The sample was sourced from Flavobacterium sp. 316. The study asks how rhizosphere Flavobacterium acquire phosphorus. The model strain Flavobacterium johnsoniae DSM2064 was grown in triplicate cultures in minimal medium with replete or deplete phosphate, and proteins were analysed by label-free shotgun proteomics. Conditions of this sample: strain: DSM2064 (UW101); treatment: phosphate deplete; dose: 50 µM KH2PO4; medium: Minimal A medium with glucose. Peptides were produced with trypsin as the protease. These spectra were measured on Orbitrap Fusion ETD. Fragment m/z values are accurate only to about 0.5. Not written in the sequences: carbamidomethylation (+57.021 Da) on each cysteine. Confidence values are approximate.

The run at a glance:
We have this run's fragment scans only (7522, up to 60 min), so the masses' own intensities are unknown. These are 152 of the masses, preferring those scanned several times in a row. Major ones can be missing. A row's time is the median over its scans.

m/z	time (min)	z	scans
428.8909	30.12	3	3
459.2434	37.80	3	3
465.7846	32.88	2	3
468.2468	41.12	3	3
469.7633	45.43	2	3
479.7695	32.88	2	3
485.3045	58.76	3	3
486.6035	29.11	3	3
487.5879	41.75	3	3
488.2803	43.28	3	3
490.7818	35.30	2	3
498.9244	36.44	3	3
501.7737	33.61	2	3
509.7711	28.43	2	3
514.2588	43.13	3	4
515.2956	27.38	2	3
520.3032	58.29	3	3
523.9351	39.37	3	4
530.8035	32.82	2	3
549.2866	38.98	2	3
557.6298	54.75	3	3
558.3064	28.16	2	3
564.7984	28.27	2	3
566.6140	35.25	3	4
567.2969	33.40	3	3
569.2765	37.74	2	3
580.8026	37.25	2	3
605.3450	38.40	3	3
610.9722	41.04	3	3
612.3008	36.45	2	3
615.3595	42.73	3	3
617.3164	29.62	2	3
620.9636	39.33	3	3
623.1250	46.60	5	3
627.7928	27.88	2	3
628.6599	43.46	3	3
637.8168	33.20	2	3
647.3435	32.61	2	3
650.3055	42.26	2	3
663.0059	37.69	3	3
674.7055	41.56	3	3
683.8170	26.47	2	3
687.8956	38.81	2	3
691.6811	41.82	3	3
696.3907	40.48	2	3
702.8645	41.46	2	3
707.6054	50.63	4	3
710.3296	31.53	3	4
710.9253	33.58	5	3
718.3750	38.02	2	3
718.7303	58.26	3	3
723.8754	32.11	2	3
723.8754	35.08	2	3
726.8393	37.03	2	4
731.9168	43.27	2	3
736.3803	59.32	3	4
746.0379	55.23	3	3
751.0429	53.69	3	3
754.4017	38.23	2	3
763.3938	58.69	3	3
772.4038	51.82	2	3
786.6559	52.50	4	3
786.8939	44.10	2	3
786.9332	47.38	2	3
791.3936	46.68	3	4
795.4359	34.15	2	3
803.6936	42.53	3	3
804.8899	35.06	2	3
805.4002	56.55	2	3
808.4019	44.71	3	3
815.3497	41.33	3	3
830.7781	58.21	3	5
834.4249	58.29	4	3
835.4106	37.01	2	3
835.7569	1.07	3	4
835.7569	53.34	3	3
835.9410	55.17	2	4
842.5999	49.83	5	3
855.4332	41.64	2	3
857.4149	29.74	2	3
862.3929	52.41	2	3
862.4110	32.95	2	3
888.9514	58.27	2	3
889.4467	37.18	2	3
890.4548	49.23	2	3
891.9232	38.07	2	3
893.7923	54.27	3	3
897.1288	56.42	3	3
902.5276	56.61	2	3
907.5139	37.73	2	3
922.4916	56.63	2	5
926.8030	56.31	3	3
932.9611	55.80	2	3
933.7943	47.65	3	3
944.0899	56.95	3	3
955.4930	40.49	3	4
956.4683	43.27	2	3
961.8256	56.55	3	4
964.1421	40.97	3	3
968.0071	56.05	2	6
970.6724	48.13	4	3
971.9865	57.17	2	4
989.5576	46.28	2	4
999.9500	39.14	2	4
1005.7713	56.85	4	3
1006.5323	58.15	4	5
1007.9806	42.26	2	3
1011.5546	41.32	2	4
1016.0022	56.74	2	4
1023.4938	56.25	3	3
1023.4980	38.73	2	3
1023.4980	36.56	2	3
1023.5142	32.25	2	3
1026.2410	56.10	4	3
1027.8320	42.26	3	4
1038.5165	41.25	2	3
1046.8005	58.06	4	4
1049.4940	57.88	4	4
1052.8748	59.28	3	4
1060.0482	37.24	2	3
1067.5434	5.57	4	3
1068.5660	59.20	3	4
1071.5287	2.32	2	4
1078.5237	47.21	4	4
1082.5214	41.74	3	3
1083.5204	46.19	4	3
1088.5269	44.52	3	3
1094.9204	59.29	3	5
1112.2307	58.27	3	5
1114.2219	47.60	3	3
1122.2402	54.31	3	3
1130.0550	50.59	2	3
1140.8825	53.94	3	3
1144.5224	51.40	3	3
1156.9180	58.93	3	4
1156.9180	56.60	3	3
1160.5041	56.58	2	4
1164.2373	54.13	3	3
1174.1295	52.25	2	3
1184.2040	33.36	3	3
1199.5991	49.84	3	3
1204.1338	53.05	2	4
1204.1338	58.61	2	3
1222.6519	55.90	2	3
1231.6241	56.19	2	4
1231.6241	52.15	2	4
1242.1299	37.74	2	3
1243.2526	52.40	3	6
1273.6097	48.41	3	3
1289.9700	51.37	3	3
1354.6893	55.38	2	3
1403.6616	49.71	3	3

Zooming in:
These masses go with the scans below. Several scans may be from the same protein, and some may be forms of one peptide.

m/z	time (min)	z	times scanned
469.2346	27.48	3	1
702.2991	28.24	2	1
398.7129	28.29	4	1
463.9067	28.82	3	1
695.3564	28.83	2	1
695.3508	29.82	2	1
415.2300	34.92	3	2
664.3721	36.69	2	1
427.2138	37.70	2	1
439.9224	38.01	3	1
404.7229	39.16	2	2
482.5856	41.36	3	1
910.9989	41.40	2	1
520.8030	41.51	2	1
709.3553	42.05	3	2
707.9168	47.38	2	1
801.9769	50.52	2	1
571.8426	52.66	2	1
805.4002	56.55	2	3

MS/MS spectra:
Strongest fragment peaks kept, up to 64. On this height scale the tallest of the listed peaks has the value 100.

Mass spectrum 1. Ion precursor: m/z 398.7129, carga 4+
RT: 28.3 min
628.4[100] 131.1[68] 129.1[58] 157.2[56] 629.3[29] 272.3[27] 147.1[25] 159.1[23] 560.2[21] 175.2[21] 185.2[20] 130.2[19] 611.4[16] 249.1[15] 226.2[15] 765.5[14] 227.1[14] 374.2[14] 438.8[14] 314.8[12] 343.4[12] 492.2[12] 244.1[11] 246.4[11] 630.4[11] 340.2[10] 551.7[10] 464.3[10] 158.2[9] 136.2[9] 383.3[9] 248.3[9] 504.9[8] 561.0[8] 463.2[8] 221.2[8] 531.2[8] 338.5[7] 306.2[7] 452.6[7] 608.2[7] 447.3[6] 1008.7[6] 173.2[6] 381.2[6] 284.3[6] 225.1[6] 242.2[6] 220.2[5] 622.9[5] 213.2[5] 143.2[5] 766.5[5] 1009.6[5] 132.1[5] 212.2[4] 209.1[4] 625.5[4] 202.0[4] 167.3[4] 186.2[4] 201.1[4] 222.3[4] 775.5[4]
Interpretation: SAIALQDQHPNKNR
P(correct): 99%
Runners-up: none
Matched peaks: {"131.1": "a2", "157.2": "y1-H2O", "159.1": "b2", "175.2": "y1", "244.1": "a3", "272.3": "b3", "314.8": "y5^2", "343.4": "b4", "383.3": "y6^2", "447.3": "y7^2", "504.9": "y8^2", "611.4": "y5-NH3", "625.5": "y10^2", "628.4": "y5", "629.3": "y5+i", "765.5": "y6", "766.5": "y6+i", "1008.7": "y8", "1009.6": "y8+i"}

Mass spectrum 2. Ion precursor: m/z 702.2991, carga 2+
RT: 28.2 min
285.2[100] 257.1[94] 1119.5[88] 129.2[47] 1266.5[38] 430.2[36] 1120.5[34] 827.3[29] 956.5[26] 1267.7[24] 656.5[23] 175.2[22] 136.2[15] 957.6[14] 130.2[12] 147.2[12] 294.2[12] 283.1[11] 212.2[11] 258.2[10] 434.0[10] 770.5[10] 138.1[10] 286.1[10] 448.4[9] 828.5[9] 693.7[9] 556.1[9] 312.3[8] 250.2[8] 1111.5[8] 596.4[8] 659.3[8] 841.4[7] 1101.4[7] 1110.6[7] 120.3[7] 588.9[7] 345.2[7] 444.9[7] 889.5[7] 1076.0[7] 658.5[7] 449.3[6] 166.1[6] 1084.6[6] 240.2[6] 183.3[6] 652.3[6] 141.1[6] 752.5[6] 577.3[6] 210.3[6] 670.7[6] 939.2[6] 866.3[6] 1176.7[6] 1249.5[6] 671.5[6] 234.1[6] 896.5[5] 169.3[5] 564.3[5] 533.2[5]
Interpretation: no confident match

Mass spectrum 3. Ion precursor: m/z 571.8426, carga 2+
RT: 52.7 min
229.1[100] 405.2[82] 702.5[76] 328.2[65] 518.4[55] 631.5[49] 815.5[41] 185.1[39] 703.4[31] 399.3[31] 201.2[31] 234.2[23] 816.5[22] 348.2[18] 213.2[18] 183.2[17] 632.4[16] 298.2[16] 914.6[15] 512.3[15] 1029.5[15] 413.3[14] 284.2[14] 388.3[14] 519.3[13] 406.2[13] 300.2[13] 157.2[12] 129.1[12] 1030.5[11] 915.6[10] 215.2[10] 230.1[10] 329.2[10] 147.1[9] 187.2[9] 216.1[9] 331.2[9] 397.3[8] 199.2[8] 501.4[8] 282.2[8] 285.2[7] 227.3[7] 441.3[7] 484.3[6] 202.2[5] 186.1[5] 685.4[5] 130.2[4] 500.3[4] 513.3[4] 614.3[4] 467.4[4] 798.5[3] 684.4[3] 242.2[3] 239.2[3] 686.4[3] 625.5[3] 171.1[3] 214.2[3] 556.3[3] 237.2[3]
Interpretation: IDVLALIGNSK
P(correct): 99%
Runners-up: none
Matched peaks: {"129.1": "y1-H2O", "147.1": "y1", "201.2": "a2", "229.1": "b2", "234.2": "y2", "300.2": "a3", "328.2": "b3", "331.2": "y3-NH3", "348.2": "y3", "388.3": "y4-NH3", "405.2": "y4", "406.2": "y4+i", "413.3": "a4", "441.3": "b4", "484.3": "a5", "500.3": "y5-H2O", "501.4": "y5-NH3", "512.3": "b5", "513.3": "b5+i", "518.4": "y5", "519.3": "y5+i", "614.3": "y6-NH3", "625.5": "b6", "631.5": "y6", "632.4": "y6+i", "684.4": "y7-H2O", "685.4": "y7-NH3", "702.5": "y7", "703.4": "y7+i", "798.5": "y8-NH3", "815.5": "y8", "816.5": "y8+i", "914.6": "y9", "915.6": "y9+i", "1029.5": "y10", "1030.5": "y10+i"}

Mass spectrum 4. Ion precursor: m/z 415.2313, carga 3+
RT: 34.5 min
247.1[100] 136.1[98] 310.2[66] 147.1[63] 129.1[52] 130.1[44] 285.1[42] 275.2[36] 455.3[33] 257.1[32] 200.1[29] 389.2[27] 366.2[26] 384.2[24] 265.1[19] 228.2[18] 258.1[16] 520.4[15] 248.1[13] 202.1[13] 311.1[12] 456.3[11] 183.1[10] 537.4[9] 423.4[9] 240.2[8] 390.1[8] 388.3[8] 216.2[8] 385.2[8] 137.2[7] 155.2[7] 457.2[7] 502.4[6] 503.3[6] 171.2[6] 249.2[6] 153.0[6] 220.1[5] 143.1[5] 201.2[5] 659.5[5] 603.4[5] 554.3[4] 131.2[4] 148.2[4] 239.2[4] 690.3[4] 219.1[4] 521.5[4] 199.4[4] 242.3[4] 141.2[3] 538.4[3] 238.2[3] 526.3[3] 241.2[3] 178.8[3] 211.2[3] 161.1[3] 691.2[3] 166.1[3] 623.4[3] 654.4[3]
Interpretation: HFVAVSTNIQK
P(correct): 99%
Runners-up: none
Matched peaks: {"129.1": "y1-H2O", "147.1": "y1", "228.2": "b4^2", "257.1": "a2 or y2-H2O", "275.2": "y2", "285.1": "b2", "366.2": "b3-H2O", "384.2": "b3", "385.2": "b3+i", "388.3": "y3", "455.3": "b4", "456.3": "b4+i", "502.4": "y4", "554.3": "b5", "603.4": "y5", "690.3": "y6"}

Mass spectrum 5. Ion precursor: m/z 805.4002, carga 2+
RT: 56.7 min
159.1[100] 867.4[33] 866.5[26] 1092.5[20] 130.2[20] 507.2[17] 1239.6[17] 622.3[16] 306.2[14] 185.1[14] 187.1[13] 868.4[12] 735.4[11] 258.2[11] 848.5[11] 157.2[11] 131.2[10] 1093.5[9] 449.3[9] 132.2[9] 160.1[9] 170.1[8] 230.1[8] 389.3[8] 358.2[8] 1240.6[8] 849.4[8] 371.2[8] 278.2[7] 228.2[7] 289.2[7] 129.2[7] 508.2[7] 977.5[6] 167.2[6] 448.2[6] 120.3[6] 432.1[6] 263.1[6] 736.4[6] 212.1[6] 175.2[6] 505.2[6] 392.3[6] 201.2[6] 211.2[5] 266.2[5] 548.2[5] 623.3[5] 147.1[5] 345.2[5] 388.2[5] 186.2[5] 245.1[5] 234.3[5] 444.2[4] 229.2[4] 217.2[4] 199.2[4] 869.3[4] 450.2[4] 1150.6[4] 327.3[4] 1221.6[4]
Interpretation: IAWFDELLDTQMK
P(correct): 99%
Runners-up: none
Matched peaks: {"130.2": "y1-NH3", "147.1": "y1", "157.2": "a2", "159.1": "imm W", "167.2": "b2-H2O", "185.1": "b2", "278.2": "y2", "371.2": "b3", "388.2": "y3-H2O", "389.3": "y3-NH3", "507.2": "y4", "508.2": "y4+i", "622.3": "y5", "623.3": "y5+i", "735.4": "y6", "736.4": "y6+i", "848.5": "y7", "977.5": "y8", "1092.5": "y9", "1093.5": "y9+i", "1221.6": "y10-H2O", "1239.6": "y10", "1240.6": "y10+i"}

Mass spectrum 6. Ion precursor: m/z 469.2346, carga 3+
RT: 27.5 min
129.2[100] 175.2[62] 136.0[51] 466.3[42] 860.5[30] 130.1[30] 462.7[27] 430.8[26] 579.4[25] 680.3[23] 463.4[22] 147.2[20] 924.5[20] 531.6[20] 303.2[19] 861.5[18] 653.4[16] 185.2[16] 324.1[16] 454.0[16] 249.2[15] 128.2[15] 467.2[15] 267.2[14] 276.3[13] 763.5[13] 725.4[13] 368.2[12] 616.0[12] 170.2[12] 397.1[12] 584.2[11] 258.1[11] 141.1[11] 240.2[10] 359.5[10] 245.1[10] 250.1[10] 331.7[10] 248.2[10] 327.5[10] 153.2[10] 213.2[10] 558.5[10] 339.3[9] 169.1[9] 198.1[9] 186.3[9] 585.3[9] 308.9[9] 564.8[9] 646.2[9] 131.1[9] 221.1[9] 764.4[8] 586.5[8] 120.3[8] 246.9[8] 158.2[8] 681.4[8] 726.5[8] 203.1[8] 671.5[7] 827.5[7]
Interpretation: GGTEHPM[+15.9949]TLYKR
P(correct): 99%
Runners-up: none
Matched peaks: {"136.0": "imm Y", "158.2": "y1-NH3", "175.2": "y1", "198.1": "b3-H2O", "303.2": "y2", "462.7": "y7^2", "466.3": "y3", "467.2": "y3+i", "531.6": "y8^2", "579.4": "y4", "680.3": "y5", "681.4": "y5+i", "827.5": "y6", "924.5": "y7"}

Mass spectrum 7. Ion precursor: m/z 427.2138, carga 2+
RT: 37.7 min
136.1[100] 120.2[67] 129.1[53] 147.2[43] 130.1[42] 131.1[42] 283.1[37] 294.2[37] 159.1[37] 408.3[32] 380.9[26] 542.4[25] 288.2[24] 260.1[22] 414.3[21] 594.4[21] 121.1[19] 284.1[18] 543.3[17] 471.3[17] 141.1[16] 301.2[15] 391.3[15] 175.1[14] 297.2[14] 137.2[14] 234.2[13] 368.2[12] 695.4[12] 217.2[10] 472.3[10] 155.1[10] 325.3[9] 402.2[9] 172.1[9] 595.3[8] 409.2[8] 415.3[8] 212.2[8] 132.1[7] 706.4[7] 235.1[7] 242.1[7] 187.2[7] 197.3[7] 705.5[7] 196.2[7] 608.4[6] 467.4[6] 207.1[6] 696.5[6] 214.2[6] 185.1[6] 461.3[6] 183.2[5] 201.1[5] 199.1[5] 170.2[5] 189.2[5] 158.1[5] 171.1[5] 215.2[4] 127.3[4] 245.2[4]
Interpretation: GTTWNFK
P(correct): 98%
Runners-up: none
Matched peaks: {"120.2": "imm F", "129.1": "y1-H2O", "141.1": "b2-H2O", "147.2": "y1", "242.1": "b3-H2O", "260.1": "b3", "294.2": "y2", "391.3": "y3-NH3", "408.3": "y3", "409.2": "y3+i", "542.4": "b5-H2O", "594.4": "y4", "595.3": "y4+i", "695.4": "y5", "696.5": "y5+i"}

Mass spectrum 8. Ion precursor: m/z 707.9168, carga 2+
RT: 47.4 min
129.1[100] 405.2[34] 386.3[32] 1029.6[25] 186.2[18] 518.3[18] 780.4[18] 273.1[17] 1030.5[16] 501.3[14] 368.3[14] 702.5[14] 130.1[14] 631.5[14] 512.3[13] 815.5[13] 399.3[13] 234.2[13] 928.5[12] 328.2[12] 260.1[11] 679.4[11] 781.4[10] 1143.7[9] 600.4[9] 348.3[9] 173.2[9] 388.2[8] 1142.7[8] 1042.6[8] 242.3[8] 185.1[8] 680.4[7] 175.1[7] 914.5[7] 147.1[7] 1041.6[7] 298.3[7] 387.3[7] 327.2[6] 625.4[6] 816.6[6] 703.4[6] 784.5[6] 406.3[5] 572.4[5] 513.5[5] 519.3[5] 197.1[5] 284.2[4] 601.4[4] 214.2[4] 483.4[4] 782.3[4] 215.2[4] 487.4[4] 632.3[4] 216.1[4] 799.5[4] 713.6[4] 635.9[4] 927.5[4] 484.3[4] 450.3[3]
Relative to scan 3, this peptide measures about 272.15 Da heavier. Shared peaks include that scan's y3, y4, y5, y6, y7, y8, y9 and y10. Shifted by that mass: scan 3's b2 to 501.3 (b5 here), b3 to 600.4 (b6 here), b4 to 713.6 (b7 here), b5 to 784.5 (b8 here).
Interpretation: SGKIDVLALIGNSK
P(correct): 99%
Runners-up: none
Matched peaks: {"129.1": "y1-H2O", "147.1": "y1", "234.2": "y2", "273.1": "b3", "348.3": "y3", "368.3": "b4-H2O", "386.3": "b4", "388.2": "y4-NH3", "399.3": "y8-H2O^2", "405.2": "y4", "406.3": "y4+i", "483.4": "b5-H2O", "501.3": "b5", "518.3": "y5", "519.3": "y5+i", "572.4": "a6", "600.4": "b6", "601.4": "b6+i", "631.5": "y6", "632.3": "y6+i", "635.9": "y12^2", "702.5": "y7", "703.4": "y7+i", "713.6": "b7", "784.5": "b8", "815.5": "y8", "816.6": "y8+i", "914.5": "y9", "1029.6": "y10", "1030.5": "y10+i", "1142.7": "y11"}

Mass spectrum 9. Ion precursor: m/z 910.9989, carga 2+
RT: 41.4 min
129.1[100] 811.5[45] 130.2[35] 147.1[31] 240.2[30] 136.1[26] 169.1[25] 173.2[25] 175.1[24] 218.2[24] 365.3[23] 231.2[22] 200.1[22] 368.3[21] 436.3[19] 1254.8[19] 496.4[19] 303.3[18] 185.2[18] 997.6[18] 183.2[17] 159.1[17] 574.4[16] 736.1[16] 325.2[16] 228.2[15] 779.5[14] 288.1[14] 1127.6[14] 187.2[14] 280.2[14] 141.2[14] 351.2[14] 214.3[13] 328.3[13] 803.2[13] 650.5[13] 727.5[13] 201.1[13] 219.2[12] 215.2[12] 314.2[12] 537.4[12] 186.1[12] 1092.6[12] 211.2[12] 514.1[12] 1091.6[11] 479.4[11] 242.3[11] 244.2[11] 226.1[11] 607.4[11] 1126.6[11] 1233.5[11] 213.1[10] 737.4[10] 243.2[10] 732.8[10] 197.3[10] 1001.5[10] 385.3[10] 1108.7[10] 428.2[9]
Interpretation: AKPAAQKEFAELTAFAK
P(correct): 99%
Runners-up: none
Matched peaks: {"129.1": "y1-H2O", "147.1": "y1", "183.2": "b2-NH3", "218.2": "y2", "280.2": "b3-NH3", "351.2": "b4-NH3", "365.3": "y3", "368.3": "b4", "436.3": "y4", "537.4": "y5", "650.5": "y6", "727.5": "y13^2", "779.5": "y7", "811.5": "y15^2", "997.6": "y9", "1126.6": "y10", "1254.8": "y11"}

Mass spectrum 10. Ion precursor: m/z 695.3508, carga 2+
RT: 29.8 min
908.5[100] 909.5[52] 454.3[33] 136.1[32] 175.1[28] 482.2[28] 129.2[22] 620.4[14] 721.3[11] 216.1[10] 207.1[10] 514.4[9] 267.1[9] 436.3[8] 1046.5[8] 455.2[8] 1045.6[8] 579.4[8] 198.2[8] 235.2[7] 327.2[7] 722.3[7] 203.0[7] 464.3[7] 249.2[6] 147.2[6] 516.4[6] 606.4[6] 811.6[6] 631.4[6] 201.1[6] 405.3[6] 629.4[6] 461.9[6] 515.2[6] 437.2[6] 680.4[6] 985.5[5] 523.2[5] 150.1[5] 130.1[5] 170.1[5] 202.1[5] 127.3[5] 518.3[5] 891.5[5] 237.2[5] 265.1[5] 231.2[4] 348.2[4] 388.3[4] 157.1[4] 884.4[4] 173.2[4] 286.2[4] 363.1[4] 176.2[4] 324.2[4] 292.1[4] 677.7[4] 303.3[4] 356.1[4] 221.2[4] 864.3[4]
Relative to scan 6, this peptide measures about 15.99 Da lighter. Recurring here: that scan's y1, y2 and y5. Shifted by that mass: that scan's y7 to 908.5.
Interpretation: GGTEHPMTLYKR
P(correct): 99%
Runners-up: none
Matched peaks: {"136.1": "imm Y", "157.1": "y1-H2O", "175.1": "y1", "216.1": "b3", "286.2": "y2-NH3", "303.3": "y2", "327.2": "b4-H2O", "482.2": "b5", "514.4": "y8-H2O^2", "680.4": "y5", "891.5": "y7-NH3", "908.5": "y7", "909.5": "y7+i", "1045.6": "y8"}

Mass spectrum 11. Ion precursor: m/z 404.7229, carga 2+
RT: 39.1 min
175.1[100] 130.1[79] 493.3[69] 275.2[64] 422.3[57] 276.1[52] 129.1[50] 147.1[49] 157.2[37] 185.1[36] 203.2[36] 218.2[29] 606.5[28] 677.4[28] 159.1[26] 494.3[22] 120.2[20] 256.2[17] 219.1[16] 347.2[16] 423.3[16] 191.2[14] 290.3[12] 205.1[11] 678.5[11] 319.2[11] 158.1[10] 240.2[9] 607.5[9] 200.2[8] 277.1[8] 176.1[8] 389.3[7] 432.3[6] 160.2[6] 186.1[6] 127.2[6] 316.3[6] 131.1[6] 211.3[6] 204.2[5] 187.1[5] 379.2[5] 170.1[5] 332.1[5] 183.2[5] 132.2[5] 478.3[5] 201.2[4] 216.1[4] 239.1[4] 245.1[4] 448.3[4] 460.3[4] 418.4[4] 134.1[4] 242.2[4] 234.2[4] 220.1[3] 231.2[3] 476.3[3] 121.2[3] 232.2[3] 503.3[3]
Interpretation: MAIAFGAK
P(correct): 99%
Runners-up: none
Matched peaks: {"120.2": "imm F", "129.1": "y1-H2O", "130.1": "y1-NH3", "147.1": "y1", "175.1": "a2", "185.1": "b2-H2O", "200.2": "y2-H2O", "203.2": "b2", "218.2": "y2", "275.2": "y3", "316.3": "b3", "422.3": "y4", "423.3": "y4+i", "476.3": "y5-NH3", "493.3": "y5", "494.3": "y5+i", "606.5": "y6", "607.5": "y6+i", "677.4": "y7", "678.5": "y7+i"}

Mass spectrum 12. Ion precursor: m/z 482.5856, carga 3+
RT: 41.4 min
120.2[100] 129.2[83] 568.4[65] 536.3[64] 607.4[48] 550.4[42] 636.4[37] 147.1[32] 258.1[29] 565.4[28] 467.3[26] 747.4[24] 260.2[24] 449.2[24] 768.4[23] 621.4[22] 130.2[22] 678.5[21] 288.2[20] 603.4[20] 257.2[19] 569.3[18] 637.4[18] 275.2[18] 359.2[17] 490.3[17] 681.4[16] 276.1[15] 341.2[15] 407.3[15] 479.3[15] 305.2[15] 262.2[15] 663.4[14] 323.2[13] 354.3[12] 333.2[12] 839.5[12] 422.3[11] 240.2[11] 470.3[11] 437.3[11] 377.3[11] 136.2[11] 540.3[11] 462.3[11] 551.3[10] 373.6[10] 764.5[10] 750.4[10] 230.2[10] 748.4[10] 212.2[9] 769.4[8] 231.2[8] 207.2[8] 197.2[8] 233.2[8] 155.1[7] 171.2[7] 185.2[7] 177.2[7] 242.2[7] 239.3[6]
Interpretation: KYELSFAAGGFQK
P(correct): 99%
Runners-up: none
Matched peaks: {"120.2": "imm F", "129.2": "y1-H2O", "136.2": "imm Y", "147.1": "y1", "240.2": "y4^2", "257.2": "y2-H2O", "258.1": "y2-NH3", "275.2": "y2", "422.3": "y3", "479.3": "y4", "536.3": "y5", "603.4": "b5-H2O", "607.4": "y6", "621.4": "b5", "678.5": "y7", "750.4": "b6-H2O", "768.4": "b6", "769.4": "b6+i", "839.5": "b7"}

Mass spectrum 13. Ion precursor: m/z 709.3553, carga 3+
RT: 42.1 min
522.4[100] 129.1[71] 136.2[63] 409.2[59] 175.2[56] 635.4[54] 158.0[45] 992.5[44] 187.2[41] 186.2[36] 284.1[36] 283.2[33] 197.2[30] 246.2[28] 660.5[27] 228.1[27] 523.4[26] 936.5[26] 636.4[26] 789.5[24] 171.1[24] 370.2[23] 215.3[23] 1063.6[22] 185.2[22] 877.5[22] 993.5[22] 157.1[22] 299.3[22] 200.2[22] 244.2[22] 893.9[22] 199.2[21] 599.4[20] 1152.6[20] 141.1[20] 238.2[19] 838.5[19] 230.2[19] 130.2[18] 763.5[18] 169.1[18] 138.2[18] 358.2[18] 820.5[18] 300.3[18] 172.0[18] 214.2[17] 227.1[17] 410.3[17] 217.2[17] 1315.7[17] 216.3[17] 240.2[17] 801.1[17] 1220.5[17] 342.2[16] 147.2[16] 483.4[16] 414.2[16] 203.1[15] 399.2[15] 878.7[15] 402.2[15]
Interpretation: NALNIADVYGEKGYVTNER
P(correct): 90%
Runners-up: none
Matched peaks: {"136.2": "imm Y", "157.1": "y1-H2O", "158.0": "a2", "169.1": "b2-NH3", "175.2": "y1", "186.2": "b2", "299.3": "b3", "801.1": "y14^2", "838.5": "y7", "1152.6": "y10", "1315.7": "y11"}

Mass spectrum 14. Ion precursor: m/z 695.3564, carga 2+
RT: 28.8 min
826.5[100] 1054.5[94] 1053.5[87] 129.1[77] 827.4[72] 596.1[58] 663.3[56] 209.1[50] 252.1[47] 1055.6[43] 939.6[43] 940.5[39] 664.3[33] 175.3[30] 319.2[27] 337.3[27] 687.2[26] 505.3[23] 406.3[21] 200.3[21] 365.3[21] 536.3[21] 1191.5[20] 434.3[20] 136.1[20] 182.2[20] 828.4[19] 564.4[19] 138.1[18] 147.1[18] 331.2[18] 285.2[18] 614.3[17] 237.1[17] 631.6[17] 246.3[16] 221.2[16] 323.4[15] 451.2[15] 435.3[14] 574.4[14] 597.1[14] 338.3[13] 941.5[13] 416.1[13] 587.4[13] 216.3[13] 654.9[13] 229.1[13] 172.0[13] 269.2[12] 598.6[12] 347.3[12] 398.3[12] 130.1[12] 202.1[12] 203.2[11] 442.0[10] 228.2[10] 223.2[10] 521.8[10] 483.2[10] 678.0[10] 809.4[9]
Interpretation: KAHNIYGTQMAR
P(correct): 99%
Runners-up: none
Matched peaks: {"136.1": "imm Y", "175.3": "y1", "182.2": "b2-H2O", "200.3": "b2", "228.2": "y2-H2O", "229.1": "y2-NH3", "246.3": "y2", "319.2": "b3-H2O", "337.3": "b3", "434.3": "b4-NH3", "451.2": "b4", "505.3": "y4", "564.4": "b5", "596.1": "y10^2", "631.6": "y11^2", "663.3": "y6", "809.4": "y7-NH3", "826.5": "y7", "939.6": "y8", "1053.5": "y9"}

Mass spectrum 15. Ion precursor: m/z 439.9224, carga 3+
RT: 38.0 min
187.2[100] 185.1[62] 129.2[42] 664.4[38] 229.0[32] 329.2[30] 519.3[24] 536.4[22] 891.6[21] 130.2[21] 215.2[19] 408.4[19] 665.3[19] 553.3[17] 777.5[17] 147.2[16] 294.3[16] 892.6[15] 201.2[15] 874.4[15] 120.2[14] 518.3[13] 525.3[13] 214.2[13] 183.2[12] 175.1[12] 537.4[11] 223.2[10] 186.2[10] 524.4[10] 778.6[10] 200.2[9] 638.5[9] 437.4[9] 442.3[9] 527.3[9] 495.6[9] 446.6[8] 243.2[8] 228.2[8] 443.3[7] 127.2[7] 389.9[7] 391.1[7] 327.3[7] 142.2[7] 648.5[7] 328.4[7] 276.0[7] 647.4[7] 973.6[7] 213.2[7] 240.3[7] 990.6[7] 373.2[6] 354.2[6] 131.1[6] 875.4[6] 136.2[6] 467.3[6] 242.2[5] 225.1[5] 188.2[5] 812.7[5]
Interpretation: no confident match

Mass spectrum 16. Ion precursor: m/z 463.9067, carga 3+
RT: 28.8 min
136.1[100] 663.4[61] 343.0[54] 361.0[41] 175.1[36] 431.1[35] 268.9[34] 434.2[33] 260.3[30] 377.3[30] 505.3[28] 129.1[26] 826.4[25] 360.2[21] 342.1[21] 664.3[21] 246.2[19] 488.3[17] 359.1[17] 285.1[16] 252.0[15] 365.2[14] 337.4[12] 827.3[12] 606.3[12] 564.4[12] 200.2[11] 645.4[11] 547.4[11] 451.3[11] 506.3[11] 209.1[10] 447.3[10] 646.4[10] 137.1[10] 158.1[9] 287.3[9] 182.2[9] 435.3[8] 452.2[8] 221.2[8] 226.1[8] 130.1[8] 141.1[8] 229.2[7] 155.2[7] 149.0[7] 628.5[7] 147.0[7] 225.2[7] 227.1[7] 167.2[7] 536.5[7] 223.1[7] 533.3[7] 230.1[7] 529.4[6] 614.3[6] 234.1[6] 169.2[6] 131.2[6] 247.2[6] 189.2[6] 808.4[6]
Same neutral mass as scan 14, at another charge and at about the same time. The peaks in common include that scan's b2, b4, y1, y2, y4, y6 and y7.
Interpretation: KAHNIYGTQMAR
P(correct): 99%
Runners-up: none
Matched peaks: {"136.1": "imm Y", "169.2": "b3^2", "175.1": "y1", "182.2": "b2-H2O", "189.2": "y3^2", "200.2": "b2", "226.1": "b4^2", "229.2": "y2-NH3", "246.2": "y2", "359.1": "y3-H2O", "360.2": "y3-NH3", "377.3": "y3", "434.2": "b4-NH3 or b8-H2O^2", "451.3": "b4", "505.3": "y4", "506.3": "y4+i", "547.4": "b5-NH3", "606.3": "y5", "663.4": "y6", "664.3": "y6+i", "808.4": "y7-H2O", "826.4": "y7", "827.3": "y7+i"}

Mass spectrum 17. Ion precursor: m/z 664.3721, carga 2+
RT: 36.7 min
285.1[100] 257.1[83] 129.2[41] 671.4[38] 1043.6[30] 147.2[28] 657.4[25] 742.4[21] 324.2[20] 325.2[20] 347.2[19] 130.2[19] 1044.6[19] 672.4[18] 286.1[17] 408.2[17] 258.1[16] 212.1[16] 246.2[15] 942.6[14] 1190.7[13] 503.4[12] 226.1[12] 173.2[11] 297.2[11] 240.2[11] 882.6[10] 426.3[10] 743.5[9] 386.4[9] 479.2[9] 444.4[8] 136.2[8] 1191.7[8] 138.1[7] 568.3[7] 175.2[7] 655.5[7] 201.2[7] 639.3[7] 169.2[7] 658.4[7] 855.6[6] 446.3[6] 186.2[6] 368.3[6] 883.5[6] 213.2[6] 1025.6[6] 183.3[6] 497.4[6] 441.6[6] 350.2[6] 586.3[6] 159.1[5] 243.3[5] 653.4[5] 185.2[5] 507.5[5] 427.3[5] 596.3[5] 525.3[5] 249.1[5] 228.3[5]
Interpretation: HFTSLAPAGVTVK
P(correct): 99%
Runners-up: none
Matched peaks: {"129.2": "y1-H2O", "147.2": "y1", "228.3": "y2-H2O", "246.2": "y2", "257.1": "a2", "285.1": "b2", "347.2": "y3", "368.3": "b3-H2O", "386.4": "b3", "446.3": "y4", "503.4": "y5", "568.3": "b5-H2O", "586.3": "b5", "639.3": "b6-H2O", "653.4": "y7-H2O", "655.5": "prec-H2O^2", "657.4": "b6", "658.4": "b6+i", "671.4": "y7", "672.4": "y7+i", "742.4": "y8", "743.5": "y8+i", "855.6": "y9", "882.6": "b9", "883.5": "b9+i", "942.6": "y10", "1025.6": "y11-H2O", "1043.6": "y11", "1044.6": "y11+i", "1190.7": "y12", "1191.7": "y12+i"}

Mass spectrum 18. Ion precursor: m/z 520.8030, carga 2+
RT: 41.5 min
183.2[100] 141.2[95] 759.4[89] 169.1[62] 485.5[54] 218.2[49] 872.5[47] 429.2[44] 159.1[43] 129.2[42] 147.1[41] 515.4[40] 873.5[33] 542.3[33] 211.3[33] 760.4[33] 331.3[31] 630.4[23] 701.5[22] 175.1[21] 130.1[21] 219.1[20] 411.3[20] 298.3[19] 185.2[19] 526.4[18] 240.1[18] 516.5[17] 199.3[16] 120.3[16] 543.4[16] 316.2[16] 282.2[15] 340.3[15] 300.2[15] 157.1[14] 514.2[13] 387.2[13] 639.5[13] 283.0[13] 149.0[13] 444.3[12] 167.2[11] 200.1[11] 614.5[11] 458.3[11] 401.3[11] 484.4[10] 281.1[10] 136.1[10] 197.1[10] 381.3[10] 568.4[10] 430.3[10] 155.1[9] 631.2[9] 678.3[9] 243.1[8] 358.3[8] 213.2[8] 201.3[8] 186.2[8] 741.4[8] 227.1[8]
Interpretation: APIEDALIAK
P(correct): 99%
Runners-up: none
Matched peaks: {"129.2": "y1-H2O", "141.2": "a2", "147.1": "y1", "169.1": "b2", "218.2": "y2", "282.2": "b3", "331.3": "y3", "411.3": "b4", "444.3": "y4", "485.5": "y9^2", "515.4": "y5", "516.5": "y5+i", "526.4": "b5", "630.4": "y6", "631.2": "y6+i", "741.4": "y7-H2O", "759.4": "y7", "760.4": "y7+i", "872.5": "y8", "873.5": "y8+i"}

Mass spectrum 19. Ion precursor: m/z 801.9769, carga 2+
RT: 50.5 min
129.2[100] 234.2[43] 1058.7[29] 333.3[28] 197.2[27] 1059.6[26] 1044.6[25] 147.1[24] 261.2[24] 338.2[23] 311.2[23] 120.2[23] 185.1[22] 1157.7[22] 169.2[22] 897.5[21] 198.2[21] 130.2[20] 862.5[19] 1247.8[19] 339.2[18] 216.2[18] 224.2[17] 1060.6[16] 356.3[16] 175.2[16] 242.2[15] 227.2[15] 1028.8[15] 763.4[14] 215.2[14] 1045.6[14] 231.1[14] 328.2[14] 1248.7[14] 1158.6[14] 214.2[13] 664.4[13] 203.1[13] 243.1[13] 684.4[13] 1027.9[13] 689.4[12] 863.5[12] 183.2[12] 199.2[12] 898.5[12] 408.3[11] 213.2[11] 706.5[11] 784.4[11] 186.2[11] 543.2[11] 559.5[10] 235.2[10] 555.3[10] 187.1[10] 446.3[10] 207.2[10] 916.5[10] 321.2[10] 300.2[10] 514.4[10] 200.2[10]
Interpretation: unidentified

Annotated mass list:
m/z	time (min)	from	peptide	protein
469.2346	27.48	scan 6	GGTEHPM[+15.9949]TLYKR	Peptidyl-dipeptidase Dcp (A0ABY0LZG6)
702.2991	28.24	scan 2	unlabelled	-
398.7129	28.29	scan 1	SAIALQDQHPNKNR	Aldehyde dehydrogenase (A0A444W4F7)
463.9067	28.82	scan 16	KAHNIYGTQMAR	Alpha-glucosidase (A0A444VZ18)
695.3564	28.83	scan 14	KAHNIYGTQMAR	Alpha-glucosidase (A0A444VZ18)
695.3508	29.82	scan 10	GGTEHPMTLYKR	Peptidyl-dipeptidase Dcp (A0ABY0LZG6)
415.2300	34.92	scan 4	HFVAVSTNIQK	pgi
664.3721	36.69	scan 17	HFTSLAPAGVTVK	Acetylornithine deacetylase/Succinyl-diaminopimelate desuccinylase (A0A1G5B7J1)
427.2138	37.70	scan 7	GTTWNFK	SnoaL-like domain-containing protein (A0AAC9CYB3)
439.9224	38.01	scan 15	unlabelled	-
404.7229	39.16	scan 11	MAIAFGAK	Peptidyl-dipeptidase Dcp (A0ABY0LZG6)
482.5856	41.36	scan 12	KYELSFAAGGFQK	chitinase (A0A444W4X4)
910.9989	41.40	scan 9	AKPAAQKEFAELTAFAK	Peptidyl-dipeptidase Dcp (A0ABY0LZG6)
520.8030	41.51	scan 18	APIEDALIAK	SnoaL-like domain-containing protein (A0AAC9CYB3)
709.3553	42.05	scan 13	NALNIADVYGEKGYVTNER	Acetylornithine deacetylase/Succinyl-diaminopimelate desuccinylase (A0A1G5B7J1)
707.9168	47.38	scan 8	SGKIDVLALIGNSK	Aldehyde dehydrogenase (A0A444W4F7)
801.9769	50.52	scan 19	unlabelled	-
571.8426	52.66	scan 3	IDVLALIGNSK	Aldehyde dehydrogenase (A0A444W4F7)
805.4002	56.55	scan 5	IAWFDELLDTQMK	SnoaL-like domain-containing protein (A0AAC9CYB3)

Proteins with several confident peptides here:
- Scans 1, 3 and 8: 3 peptides of Aldehyde dehydrogenase (NU08_0214, A0A444W4F7, Flavobacterium anhuiense). These scans cover residues 238-265 of its 526 residues.
- Scans 5, 7 and 18: 3 peptides of SnoaL-like domain-containing protein (BB050_01286, A0AAC9CYB3, Flavobacterium anhuiense). These scans cover residues 78-84, 98-110 and 149-158 of its 162 residues.
- Scans 6, 9, 10 and 11: 3 peptides of Peptidyl-dipeptidase Dcp (SAMN02927916_3538, A0ABY0LZG6, Flavobacterium anhuiense). These scans cover residues 238-245, 304-320 and 646-657 of its 675 residues.
- Scans 13 and 17: 2 peptides of Acetylornithine deacetylase/Succinyl-diaminopimelate desuccinylase (BB050_01256, A0A1G5B7J1, Flavobacterium anhuiense). These scans cover residues 279-297 and 350-362 of its 462 residues.